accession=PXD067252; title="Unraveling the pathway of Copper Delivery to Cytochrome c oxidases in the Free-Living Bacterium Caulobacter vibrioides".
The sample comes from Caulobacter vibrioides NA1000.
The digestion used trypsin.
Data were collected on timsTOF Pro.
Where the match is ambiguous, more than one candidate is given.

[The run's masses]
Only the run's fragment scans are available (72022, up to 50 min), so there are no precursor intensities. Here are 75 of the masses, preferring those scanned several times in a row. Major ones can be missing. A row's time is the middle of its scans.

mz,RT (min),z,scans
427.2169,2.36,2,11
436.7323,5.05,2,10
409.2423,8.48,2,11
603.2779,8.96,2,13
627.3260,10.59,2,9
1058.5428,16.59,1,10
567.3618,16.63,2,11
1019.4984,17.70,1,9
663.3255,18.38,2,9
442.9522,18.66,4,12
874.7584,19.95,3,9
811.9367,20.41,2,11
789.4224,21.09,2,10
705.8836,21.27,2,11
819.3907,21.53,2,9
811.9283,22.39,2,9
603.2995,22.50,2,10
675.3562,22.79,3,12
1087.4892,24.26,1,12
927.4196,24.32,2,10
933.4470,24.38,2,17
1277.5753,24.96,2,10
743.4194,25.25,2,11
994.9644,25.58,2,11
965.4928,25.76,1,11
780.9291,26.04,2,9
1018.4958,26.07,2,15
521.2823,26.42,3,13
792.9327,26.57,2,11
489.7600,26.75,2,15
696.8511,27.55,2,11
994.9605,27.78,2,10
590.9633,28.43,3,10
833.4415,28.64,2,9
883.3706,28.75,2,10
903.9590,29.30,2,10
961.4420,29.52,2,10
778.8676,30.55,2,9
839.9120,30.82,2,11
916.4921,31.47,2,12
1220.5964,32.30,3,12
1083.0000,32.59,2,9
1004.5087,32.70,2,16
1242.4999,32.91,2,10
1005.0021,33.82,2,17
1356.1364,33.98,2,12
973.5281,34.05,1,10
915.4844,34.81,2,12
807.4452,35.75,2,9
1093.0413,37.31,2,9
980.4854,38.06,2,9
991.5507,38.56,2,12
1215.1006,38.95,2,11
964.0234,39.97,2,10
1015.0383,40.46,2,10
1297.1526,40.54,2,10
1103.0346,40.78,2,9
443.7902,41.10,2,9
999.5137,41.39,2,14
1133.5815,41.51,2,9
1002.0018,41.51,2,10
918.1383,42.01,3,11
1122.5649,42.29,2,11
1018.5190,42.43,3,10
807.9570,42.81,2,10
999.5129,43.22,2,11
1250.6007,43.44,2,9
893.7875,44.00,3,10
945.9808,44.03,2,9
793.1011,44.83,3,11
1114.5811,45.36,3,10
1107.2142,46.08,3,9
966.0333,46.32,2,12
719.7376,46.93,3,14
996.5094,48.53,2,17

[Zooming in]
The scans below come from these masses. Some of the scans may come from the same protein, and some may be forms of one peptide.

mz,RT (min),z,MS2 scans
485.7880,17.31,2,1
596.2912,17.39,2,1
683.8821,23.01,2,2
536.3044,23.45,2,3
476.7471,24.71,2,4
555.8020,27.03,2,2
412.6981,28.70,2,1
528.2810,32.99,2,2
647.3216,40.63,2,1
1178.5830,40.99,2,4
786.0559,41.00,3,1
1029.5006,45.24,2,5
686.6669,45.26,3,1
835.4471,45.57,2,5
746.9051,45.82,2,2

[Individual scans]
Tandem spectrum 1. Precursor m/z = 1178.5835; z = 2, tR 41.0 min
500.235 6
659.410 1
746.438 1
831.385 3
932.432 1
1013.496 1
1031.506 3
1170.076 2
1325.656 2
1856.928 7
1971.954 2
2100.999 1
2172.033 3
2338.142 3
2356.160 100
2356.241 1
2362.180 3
Rank 1: LAAEDPSFTVSTDFESGQTILK - probable
From: Elongation factor G (fusA, B8H414)
Annotated peaks: [(500.235, "b5"), (659.410, "y6"), (746.438, "y7"), (831.385, "b8"), (932.432, "b9"), (1013.496, "b10-H2O"), (1031.506, "b10"), (1170.076, "parent-NH3^2"), (1325.656, "y12"), (1856.928, "y17"), (1971.954, "y18"), (2100.999, "y19"), (2172.033, "y20"), (2356.160, "parent")]

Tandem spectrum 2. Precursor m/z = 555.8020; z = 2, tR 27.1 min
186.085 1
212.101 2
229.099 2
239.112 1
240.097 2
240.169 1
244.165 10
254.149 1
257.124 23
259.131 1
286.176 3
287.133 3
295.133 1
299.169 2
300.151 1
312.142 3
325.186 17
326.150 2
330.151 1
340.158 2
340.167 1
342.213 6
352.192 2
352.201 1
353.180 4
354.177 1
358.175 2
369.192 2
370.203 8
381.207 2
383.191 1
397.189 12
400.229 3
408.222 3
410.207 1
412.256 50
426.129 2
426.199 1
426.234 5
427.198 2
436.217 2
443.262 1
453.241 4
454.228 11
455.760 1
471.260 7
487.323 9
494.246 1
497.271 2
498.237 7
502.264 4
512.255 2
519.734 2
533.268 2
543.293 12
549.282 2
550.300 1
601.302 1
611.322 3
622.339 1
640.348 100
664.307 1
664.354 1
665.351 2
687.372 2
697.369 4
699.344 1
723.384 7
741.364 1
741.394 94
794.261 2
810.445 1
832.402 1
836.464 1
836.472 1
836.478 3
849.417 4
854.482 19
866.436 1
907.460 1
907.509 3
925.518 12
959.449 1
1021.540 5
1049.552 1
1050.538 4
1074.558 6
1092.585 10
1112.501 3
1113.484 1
Rank 1: ANALTPMPAPK - confident
From: Phosphate-binding protein (CCNA_01583, A0A0H3C9T4)
Annotated peaks: [(186.085, "b2"), (229.099, "internal PM"), (239.112, "b3-H2O"), (240.097, "b3-NH3"), (244.165, "y2"), (257.124, "b3"), (286.176, "internal ALT"), (299.169, "internal NAL"), (326.150, "internal PMP"), (342.213, "a4"), (352.201, "b4-H2O"), (353.180, "b4-NH3"), (370.203, "b4"), (397.189, "internal PMPA"), (412.256, "y4"), (427.198, "internal TPMP"), (443.262, "a5"), (453.241, "b5-H2O"), (454.228, "b5-NH3"), (471.260, "b5"), (543.293, "y5"), (550.300, "b6-H2O"), (640.348, "y6"), (699.344, "b7"), (723.384, "y7-H2O"), (741.394, "y7"), (836.472, "y8-H2O"), (849.417, "b9-H2O"), (854.482, "y8"), (907.509, "y9-H2O"), (925.518, "y9"), (1021.540, "y10-H2O")]

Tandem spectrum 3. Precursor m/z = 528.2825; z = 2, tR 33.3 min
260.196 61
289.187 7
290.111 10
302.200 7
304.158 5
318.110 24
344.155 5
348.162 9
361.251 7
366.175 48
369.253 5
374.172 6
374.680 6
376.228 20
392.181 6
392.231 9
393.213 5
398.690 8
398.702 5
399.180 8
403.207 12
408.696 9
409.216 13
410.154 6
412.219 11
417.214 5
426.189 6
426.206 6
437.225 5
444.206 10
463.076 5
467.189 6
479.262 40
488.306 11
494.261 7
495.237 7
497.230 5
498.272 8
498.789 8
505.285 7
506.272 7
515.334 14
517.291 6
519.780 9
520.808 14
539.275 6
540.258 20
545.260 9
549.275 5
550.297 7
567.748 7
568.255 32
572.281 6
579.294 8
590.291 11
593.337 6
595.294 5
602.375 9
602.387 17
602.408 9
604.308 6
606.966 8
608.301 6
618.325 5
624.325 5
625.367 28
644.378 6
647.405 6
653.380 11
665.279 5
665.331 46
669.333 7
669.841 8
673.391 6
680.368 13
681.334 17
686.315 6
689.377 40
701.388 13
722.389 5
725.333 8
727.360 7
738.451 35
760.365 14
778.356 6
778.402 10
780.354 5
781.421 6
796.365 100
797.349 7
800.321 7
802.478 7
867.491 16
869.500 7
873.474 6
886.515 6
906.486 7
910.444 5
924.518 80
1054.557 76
Rank 1: MGELHLDIK - confident
From: Elongation factor G (fusA, B8H414)
Annotated peaks: [(260.196, "y2"), (290.111, "a3"), (318.110, "b3"), (366.175, "internal HLD"), (398.690, "b7^2"), (479.262, "internal LHLD"), (488.306, "y4"), (540.258, "a5"), (568.255, "b5"), (625.367, "y5"), (681.334, "b6"), (738.451, "y6"), (778.356, "b7-H2O"), (796.365, "b7"), (867.491, "y7"), (924.518, "y8")]

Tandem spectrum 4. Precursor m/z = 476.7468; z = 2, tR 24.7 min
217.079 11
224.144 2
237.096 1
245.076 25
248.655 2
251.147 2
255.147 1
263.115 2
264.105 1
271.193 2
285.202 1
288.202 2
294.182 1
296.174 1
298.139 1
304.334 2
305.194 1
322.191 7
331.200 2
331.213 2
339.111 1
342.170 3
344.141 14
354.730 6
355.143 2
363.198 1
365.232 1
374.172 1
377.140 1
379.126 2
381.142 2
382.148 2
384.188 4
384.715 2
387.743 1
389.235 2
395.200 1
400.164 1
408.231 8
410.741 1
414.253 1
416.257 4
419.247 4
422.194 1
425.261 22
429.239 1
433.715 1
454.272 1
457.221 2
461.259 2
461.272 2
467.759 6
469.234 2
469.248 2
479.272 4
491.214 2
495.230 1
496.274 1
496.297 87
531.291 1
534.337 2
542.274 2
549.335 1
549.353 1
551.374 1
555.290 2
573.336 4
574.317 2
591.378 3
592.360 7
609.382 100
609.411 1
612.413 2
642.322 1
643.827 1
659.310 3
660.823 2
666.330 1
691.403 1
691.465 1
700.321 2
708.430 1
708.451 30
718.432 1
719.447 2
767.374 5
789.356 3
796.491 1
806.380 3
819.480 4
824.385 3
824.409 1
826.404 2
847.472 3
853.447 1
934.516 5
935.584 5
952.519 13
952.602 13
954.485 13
Rank 1: KGPDFNFK - probable
From: Phosphate-binding protein (CCNA_01583, A0A0H3C9T4)
Annotated peaks: [(294.182, "y2"), (384.188, "y6^2"), (408.231, "y3"), (555.290, "y4"), (659.310, "b6"), (767.374, "y6"), (789.356, "b7-NH3"), (806.380, "b7"), (824.385, "y7")]
Another precursor seems to contribute: DEVIAHLR (2+), giving b2 245.076, y2 288.202, y3 425.261, y4 496.297, y5 609.382, y6 708.451

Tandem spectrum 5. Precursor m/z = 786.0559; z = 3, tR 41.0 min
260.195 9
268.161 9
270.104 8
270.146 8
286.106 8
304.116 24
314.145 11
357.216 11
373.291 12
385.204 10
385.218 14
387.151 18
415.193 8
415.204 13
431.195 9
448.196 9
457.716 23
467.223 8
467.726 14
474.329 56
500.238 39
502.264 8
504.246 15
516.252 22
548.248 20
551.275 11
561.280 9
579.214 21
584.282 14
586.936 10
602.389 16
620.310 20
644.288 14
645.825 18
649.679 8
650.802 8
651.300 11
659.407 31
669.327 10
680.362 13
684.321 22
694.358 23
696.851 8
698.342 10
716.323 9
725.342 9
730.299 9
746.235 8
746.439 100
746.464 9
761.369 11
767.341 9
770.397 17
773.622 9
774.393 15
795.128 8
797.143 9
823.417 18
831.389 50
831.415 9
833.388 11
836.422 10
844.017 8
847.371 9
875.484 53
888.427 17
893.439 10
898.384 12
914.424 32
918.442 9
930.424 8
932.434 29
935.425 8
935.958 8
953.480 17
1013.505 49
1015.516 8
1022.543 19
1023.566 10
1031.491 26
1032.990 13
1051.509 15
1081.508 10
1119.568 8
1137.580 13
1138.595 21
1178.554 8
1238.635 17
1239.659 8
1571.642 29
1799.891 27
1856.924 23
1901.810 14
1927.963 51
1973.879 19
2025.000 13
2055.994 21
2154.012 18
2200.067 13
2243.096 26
Same neutral mass as scan 1, in a different charge state and at about the same time. Shared peaks include scan 1's b5, b8, b9, b10, y6, y7 and y17.
Rank 1: LAAEDPSFTVSTDFESGQTILK - confident
From: Elongation factor G (fusA, B8H414)
Annotated peaks: [(260.195, "y2"), (304.116, "internal STD"), (357.216, "a4"), (385.204, "b4"), (387.151, "internal AAED"), (474.329, "y4"), (500.238, "b5"), (602.389, "y5"), (659.407, "y6"), (684.321, "b7"), (746.439, "y7"), (831.389, "b8"), (875.484, "y8"), (914.424, "b9-H2O"), (932.434, "b9"), (1013.505, "b10-H2O"), (1022.543, "y9"), (1031.491, "b10"), (1119.568, "y10-H2O"), (1137.580, "y10"), (1238.635, "y11"), (1856.924, "y17"), (2154.012, "y20-H2O"), (2243.096, "y21")]

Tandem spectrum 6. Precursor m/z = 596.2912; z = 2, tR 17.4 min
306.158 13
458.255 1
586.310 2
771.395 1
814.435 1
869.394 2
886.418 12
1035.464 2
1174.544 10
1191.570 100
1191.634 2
Rank 1: RGMIQGQDMR - confident
From: Elongation factor G (fusA, B8H414)
Annotated peaks: [(306.158, "y2"), (458.255, "b4"), (586.310, "b5"), (771.395, "b7"), (869.394, "b8-NH3"), (886.418, "b8"), (1035.464, "y9"), (1191.570, "parent")]

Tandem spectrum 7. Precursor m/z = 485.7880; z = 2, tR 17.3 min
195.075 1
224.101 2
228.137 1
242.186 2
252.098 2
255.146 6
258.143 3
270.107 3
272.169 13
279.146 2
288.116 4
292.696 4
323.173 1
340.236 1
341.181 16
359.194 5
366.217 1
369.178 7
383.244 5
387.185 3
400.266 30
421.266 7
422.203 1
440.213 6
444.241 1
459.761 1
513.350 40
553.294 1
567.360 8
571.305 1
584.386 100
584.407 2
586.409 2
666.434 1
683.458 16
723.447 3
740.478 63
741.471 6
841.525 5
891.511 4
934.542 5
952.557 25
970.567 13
Rank 1: ETGVALKPR - confident
From: MutT/nudix family phosphohydrolase (CCNA_02541, A0A0H3CA18)
Annotated peaks: [(242.186, "internal LK"), (255.146, "y2-NH3"), (258.143, "internal TGV"), (270.107, "b3-H2O"), (272.169, "y2"), (288.116, "b3"), (292.696, "y5^2"), (359.194, "a4"), (369.178, "b4-H2O"), (383.244, "y3-NH3"), (387.185, "b4"), (400.266, "y3"), (421.266, "y8^2"), (440.213, "b5-H2O"), (513.350, "y4"), (553.294, "b6-H2O"), (567.360, "y5-NH3"), (571.305, "b6"), (584.386, "y5"), (666.434, "y6-NH3"), (683.458, "y6"), (723.447, "y7-NH3"), (740.478, "y7"), (841.525, "y8"), (970.567, "parent")]

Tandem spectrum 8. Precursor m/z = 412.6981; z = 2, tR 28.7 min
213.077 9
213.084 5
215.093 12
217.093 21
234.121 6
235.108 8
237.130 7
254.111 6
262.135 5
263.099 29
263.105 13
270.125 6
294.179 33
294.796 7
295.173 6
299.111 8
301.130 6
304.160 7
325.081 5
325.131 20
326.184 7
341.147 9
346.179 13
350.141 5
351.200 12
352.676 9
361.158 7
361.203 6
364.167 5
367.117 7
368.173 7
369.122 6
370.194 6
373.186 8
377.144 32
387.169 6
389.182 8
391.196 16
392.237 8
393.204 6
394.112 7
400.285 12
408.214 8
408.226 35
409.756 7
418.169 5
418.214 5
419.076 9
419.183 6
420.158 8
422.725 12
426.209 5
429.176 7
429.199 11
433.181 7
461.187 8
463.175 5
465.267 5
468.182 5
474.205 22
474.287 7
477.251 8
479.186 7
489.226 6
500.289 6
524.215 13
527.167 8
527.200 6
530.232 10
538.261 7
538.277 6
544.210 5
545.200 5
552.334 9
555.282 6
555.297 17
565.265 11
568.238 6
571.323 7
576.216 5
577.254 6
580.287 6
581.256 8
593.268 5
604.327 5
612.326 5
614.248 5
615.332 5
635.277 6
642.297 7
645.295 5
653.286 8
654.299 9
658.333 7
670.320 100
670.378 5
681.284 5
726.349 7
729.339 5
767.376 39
Compared with scan 4, the neutral mass is about 128.10 Da lighter. Shared peaks include scan 4's y2, y3, y4 and y6.
Rank 1: GPDFNFK - confident
From: Phosphate-binding protein (CCNA_01583, A0A0H3C9T4)
Annotated peaks: [(294.179, "y2"), (391.196, "y3-NH3"), (408.226, "y3"), (524.215, "internal DFNF"), (538.261, "y4-NH3"), (555.297, "y4"), (653.286, "y5-NH3"), (670.320, "y5"), (767.376, "y6")]

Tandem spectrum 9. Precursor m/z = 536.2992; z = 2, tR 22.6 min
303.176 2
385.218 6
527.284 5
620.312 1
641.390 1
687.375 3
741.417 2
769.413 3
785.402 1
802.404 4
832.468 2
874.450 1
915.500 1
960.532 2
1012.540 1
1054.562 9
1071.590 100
Rank 1: RLDALAEAGR - probable
From: Integral membrane protein (CCNA_00603, A0A0H3C546)
Annotated peaks: [(303.176, "y3"), (385.218, "b3"), (687.375, "y7"), (769.413, "b7"), (802.404, "y8"), (1071.590, "parent")]

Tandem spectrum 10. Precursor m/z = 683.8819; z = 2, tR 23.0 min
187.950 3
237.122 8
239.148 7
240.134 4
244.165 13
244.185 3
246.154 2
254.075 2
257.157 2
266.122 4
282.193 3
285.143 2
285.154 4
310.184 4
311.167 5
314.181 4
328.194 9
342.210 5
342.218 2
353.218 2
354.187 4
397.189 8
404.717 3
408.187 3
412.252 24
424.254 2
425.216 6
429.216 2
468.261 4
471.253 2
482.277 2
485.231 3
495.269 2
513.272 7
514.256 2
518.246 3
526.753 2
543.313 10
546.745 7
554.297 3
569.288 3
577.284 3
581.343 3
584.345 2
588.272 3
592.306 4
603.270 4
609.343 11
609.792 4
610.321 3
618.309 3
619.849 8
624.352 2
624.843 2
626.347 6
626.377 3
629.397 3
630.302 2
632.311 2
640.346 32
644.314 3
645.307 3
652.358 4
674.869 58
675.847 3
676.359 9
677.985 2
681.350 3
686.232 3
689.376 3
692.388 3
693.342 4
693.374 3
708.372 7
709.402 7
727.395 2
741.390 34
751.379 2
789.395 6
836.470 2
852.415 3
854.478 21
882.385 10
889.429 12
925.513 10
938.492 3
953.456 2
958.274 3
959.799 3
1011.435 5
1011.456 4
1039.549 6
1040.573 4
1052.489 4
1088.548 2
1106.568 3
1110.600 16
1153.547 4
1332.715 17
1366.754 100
Against scan 2, this peptide measures about 256.16 Da heavier. Recurring here: scan 2's y2, y4, y6, y7, y8 and y9. Shifted by that mass: scan 2's b3 to 513.272 (b5 here).
Rank 1: QKANALTPMPAPK - confident
From: Phosphate-binding protein (CCNA_01583, A0A0H3C9T4)
Annotated peaks: [(239.148, "b2-H2O"), (240.134, "b2-NH3"), (244.165, "y2"), (257.157, "b2"), (310.184, "b3-H2O"), (311.167, "b3-NH3"), (314.181, "internal KAN"), (328.194, "b3"), (397.189, "internal PMPA"), (412.252, "y4"), (425.216, "b4-NH3"), (495.269, "b5-H2O"), (513.272, "b5"), (609.343, "b6-NH3"), (619.849, "y12^2"), (626.347, "b6"), (640.346, "y6"), (674.869, "parent-H2O^2"), (709.402, "b7-H2O"), (727.395, "b7"), (741.390, "y7"), (836.470, "y8-H2O"), (854.478, "y8"), (925.513, "y9"), (938.492, "b9-NH3"), (1039.549, "y10"), (1106.568, "b11-NH3"), (1110.600, "y11")]

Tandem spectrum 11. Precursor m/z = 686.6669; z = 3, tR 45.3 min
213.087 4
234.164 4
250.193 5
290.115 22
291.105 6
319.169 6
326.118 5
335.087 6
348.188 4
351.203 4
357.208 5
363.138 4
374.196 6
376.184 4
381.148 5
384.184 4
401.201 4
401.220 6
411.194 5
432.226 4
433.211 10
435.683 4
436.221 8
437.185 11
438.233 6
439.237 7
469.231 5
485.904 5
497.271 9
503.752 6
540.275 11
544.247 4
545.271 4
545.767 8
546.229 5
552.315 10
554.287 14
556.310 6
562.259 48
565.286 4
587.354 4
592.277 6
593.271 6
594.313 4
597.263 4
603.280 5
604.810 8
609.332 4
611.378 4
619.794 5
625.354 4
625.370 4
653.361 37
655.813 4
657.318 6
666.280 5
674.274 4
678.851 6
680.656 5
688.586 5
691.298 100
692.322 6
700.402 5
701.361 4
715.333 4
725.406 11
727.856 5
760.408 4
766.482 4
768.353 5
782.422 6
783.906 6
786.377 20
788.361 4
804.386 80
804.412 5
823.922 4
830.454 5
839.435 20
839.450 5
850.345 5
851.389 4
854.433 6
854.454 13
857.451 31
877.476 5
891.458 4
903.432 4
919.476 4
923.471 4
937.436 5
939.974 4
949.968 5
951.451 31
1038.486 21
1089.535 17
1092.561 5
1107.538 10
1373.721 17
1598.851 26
Rank 1: TPNALGVFGYSFLEENGSR - confident
From: Phosphate-binding protein (CCNA_01583, A0A0H3C9T4)
Annotated peaks: [(319.169, "y3"), (348.188, "internal SFL"), (384.184, "b4"), (433.211, "y4"), (497.271, "b5"), (544.247, "y5-H2O"), (552.315, "internal PNALGV"), (554.287, "b6"), (562.259, "y5"), (592.277, "y10-H2O^2"), (625.370, "a7"), (653.361, "b7"), (674.274, "y6-NH3"), (680.656, "parent-H2O^3"), (691.298, "y6"), (782.422, "b8-H2O"), (786.377, "y7-H2O"), (804.386, "y7"), (839.435, "b9-H2O"), (857.451, "b9"), (951.451, "y8"), (1038.486, "y9"), (1089.535, "b11-H2O"), (1107.538, "b11")]

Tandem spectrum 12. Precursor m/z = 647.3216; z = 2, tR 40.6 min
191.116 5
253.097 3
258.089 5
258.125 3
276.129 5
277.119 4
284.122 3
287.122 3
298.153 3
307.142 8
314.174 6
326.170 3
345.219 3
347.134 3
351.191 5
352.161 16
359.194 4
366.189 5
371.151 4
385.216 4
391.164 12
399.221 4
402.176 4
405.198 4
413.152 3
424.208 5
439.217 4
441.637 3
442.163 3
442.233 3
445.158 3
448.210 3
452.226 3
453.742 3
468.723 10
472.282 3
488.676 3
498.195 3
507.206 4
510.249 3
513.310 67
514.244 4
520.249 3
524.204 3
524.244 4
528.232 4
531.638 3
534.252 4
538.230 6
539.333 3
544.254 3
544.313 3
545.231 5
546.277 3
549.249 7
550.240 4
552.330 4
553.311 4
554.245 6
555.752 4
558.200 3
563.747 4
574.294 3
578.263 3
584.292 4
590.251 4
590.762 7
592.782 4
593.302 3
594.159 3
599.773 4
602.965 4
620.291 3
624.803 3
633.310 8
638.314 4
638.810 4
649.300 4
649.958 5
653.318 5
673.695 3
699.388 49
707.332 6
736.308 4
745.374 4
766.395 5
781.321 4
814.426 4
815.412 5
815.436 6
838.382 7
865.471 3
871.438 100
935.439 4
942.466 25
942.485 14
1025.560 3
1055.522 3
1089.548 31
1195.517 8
Rank 1: GFFAGDWPAAVR - confident
From: Integral membrane protein (CCNA_00603, A0A0H3C546)
Annotated peaks: [(345.219, "y3"), (352.161, "b3"), (405.198, "b4-H2O"), (513.310, "y5"), (638.314, "parent-H2O^2"), (638.810, "parent-NH3^2"), (699.388, "y6"), (781.321, "b7"), (814.426, "y7"), (871.438, "y8"), (942.485, "y9"), (1089.548, "y10")]

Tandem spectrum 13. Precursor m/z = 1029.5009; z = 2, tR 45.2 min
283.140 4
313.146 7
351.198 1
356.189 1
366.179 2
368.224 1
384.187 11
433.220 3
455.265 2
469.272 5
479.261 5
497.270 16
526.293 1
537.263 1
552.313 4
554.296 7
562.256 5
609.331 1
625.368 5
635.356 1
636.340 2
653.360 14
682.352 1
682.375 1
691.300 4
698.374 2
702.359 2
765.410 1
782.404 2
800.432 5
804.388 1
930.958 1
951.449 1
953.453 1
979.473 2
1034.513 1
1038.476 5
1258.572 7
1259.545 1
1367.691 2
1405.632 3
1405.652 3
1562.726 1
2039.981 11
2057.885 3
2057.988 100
Same neutral mass as scan 11, at another charge and at about the same time. The peaks in common include scan 11's b6, b7, y4, y5, y6, y7, y8 and y9.
Rank 1: TPNALGVFGYSFLEENGSR - confident
From: Phosphate-binding protein (CCNA_01583, A0A0H3C9T4)
Annotated peaks: [(283.140, "internal PNA"), (313.146, "b3"), (366.179, "b4-H2O"), (384.187, "b4"), (433.220, "y4"), (469.272, "a5"), (479.261, "b5-H2O"), (497.270, "b5"), (526.293, "a6"), (537.263, "b6-NH3"), (552.313, "internal PNALGV"), (554.296, "b6"), (562.256, "y5"), (625.368, "a7"), (635.356, "b7-H2O"), (636.340, "b7-NH3"), (653.360, "b7"), (691.300, "y6"), (782.404, "b8-H2O"), (800.432, "b8"), (804.388, "y7"), (951.449, "y8"), (1038.476, "y9"), (1258.572, "y11"), (1367.691, "b13"), (1405.632, "y12"), (2057.988, "parent")]

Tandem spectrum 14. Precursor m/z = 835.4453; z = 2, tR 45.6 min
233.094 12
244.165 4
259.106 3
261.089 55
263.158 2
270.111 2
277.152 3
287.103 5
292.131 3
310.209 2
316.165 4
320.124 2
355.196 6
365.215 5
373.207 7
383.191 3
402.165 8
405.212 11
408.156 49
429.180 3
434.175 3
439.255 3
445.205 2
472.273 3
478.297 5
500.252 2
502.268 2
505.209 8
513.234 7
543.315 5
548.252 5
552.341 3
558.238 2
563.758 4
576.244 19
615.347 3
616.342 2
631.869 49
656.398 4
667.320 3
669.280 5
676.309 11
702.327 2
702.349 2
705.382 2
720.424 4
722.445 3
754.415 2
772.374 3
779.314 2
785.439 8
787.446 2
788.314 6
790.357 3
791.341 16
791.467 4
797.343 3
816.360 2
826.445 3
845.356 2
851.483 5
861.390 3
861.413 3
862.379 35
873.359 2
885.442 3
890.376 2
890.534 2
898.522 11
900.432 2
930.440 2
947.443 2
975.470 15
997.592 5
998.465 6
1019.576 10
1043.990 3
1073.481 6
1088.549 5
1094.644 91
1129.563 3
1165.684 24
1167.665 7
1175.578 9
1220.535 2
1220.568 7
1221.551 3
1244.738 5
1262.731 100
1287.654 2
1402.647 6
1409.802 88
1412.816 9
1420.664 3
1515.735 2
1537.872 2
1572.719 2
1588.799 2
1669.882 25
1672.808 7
Rank 1: MEFPAPVIEIAVEPK - confident
From: Elongation factor G (fusA, B8H414)
Annotated peaks: [(233.094, "a2"), (244.165, "y2"), (261.089, "b2"), (316.165, "internal FPA"), (355.196, "y3-H2O"), (365.215, "internal PAPV"), (373.207, "y3"), (408.156, "b3"), (439.255, "internal PVIE"), (445.205, "internal EFPA"), (472.273, "y4"), (505.209, "b4"), (543.315, "y5"), (548.252, "a5"), (552.341, "internal PVIEI"), (558.238, "b5-H2O"), (576.244, "b5"), (631.869, "y12^2"), (656.398, "y6"), (772.374, "b7"), (785.439, "y7"), (826.445, "parent-H2O^2"), (885.442, "b8"), (898.522, "y8"), (997.592, "y9"), (1094.644, "y10"), (1165.684, "y11"), (1244.738, "y12-H2O"), (1262.731, "y12"), (1409.802, "y13"), (1669.882, "parent")]

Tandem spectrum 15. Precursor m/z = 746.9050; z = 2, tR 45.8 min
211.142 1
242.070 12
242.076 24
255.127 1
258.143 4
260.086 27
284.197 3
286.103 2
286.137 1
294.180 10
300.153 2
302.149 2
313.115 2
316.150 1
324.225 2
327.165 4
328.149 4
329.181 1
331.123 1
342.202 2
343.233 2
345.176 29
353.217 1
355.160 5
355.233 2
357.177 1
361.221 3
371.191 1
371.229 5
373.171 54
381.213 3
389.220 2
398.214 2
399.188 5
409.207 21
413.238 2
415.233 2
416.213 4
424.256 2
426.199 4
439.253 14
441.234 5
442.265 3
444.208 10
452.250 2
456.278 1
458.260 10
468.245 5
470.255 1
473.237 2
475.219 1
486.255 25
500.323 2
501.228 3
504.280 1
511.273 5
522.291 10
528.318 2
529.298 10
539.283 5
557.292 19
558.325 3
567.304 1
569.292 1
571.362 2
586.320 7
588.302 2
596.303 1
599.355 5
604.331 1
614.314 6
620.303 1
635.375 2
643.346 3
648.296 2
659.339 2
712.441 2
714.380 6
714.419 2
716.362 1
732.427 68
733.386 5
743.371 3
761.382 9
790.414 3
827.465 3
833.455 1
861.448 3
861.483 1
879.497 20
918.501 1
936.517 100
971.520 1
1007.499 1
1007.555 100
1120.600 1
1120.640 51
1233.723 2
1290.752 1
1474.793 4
Rank 1: DSGLLAGFPLIDFK - confident
From: Elongation factor G (fusA, B8H414)
Annotated peaks: [(211.142, "internal PL"), (242.076, "b3-H2O"), (258.143, "internal SGL"), (260.086, "b3"), (284.197, "internal GLL"), (294.180, "y2"), (302.149, "internal GFP"), (324.225, "internal PLI"), (342.202, "internal LID"), (345.176, "a4"), (355.160, "b4-H2O"), (355.233, "internal GLLA"), (371.229, "internal SGLL"), (373.171, "b4"), (389.220, "internal LAGF"), (409.207, "y3"), (415.233, "internal GFPL"), (439.253, "internal PLID"), (458.260, "a5"), (468.245, "b5-H2O"), (486.255, "b5"), (504.280, "y9^2"), (522.291, "y4"), (529.298, "a6"), (539.283, "b6-H2O"), (557.292, "b6"), (586.320, "a7"), (596.303, "b7-H2O"), (614.314, "b7"), (635.375, "y5"), (714.419, "y6-H2O"), (732.427, "y6"), (733.386, "a8"), (743.371, "b8-H2O"), (761.382, "b8"), (861.483, "y7-H2O"), (879.497, "y7"), (918.501, "y8-H2O"), (936.517, "y8"), (971.520, "b10"), (1007.555, "y9"), (1120.640, "y10"), (1233.723, "y11"), (1290.752, "y12")]

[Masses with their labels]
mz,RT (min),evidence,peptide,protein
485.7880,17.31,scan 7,ETGVALKPR,MutT/nudix family phosphohydrolase (A0A0H3CA18)
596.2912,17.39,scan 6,RGMIQGQDMR,fusA
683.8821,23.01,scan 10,QKANALTPMPAPK,Phosphate-binding protein (A0A0H3C9T4)
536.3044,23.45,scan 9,RLDALAEAGR,Integral membrane protein (A0A0H3C546)
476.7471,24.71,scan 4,KGPDFNFK,Phosphate-binding protein (A0A0H3C9T4)
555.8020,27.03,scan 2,ANALTPMPAPK,Phosphate-binding protein (A0A0H3C9T4)
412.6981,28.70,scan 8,GPDFNFK,Phosphate-binding protein (A0A0H3C9T4)
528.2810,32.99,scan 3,MGELHLDIK,fusA
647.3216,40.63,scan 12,GFFAGDWPAAVR,Integral membrane protein (A0A0H3C546)
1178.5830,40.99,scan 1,LAAEDPSFTVSTDFESGQTILK,fusA
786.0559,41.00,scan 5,LAAEDPSFTVSTDFESGQTILK,fusA
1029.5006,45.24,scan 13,TPNALGVFGYSFLEENGSR,Phosphate-binding protein (A0A0H3C9T4)
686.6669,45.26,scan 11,TPNALGVFGYSFLEENGSR,Phosphate-binding protein (A0A0H3C9T4)
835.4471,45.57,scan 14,MEFPAPVIEIAVEPK,fusA
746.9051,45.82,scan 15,DSGLLAGFPLIDFK,fusA

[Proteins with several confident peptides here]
- Scans 1, 3, 5, 6, 14 and 15: 5 peptides of Elongation factor G (fusA, B8H414). These scans cover residues 402-416, 431-452, 454-462, 551-564 and 628-637 of its 692 residues.
- Scans 2, 4, 8, 10, 11 and 13: 5 peptides of Phosphate-binding protein (CCNA_01583, A0A0H3C9T4). These scans cover residues 120-127, 236-254 and 333-345 of its 346 residues.
- Scans 9 and 12: 2 peptides of Integral membrane protein (CCNA_00603, A0A0H3C546). These scans cover residues 100-111 and 268-277 of its 332 residues.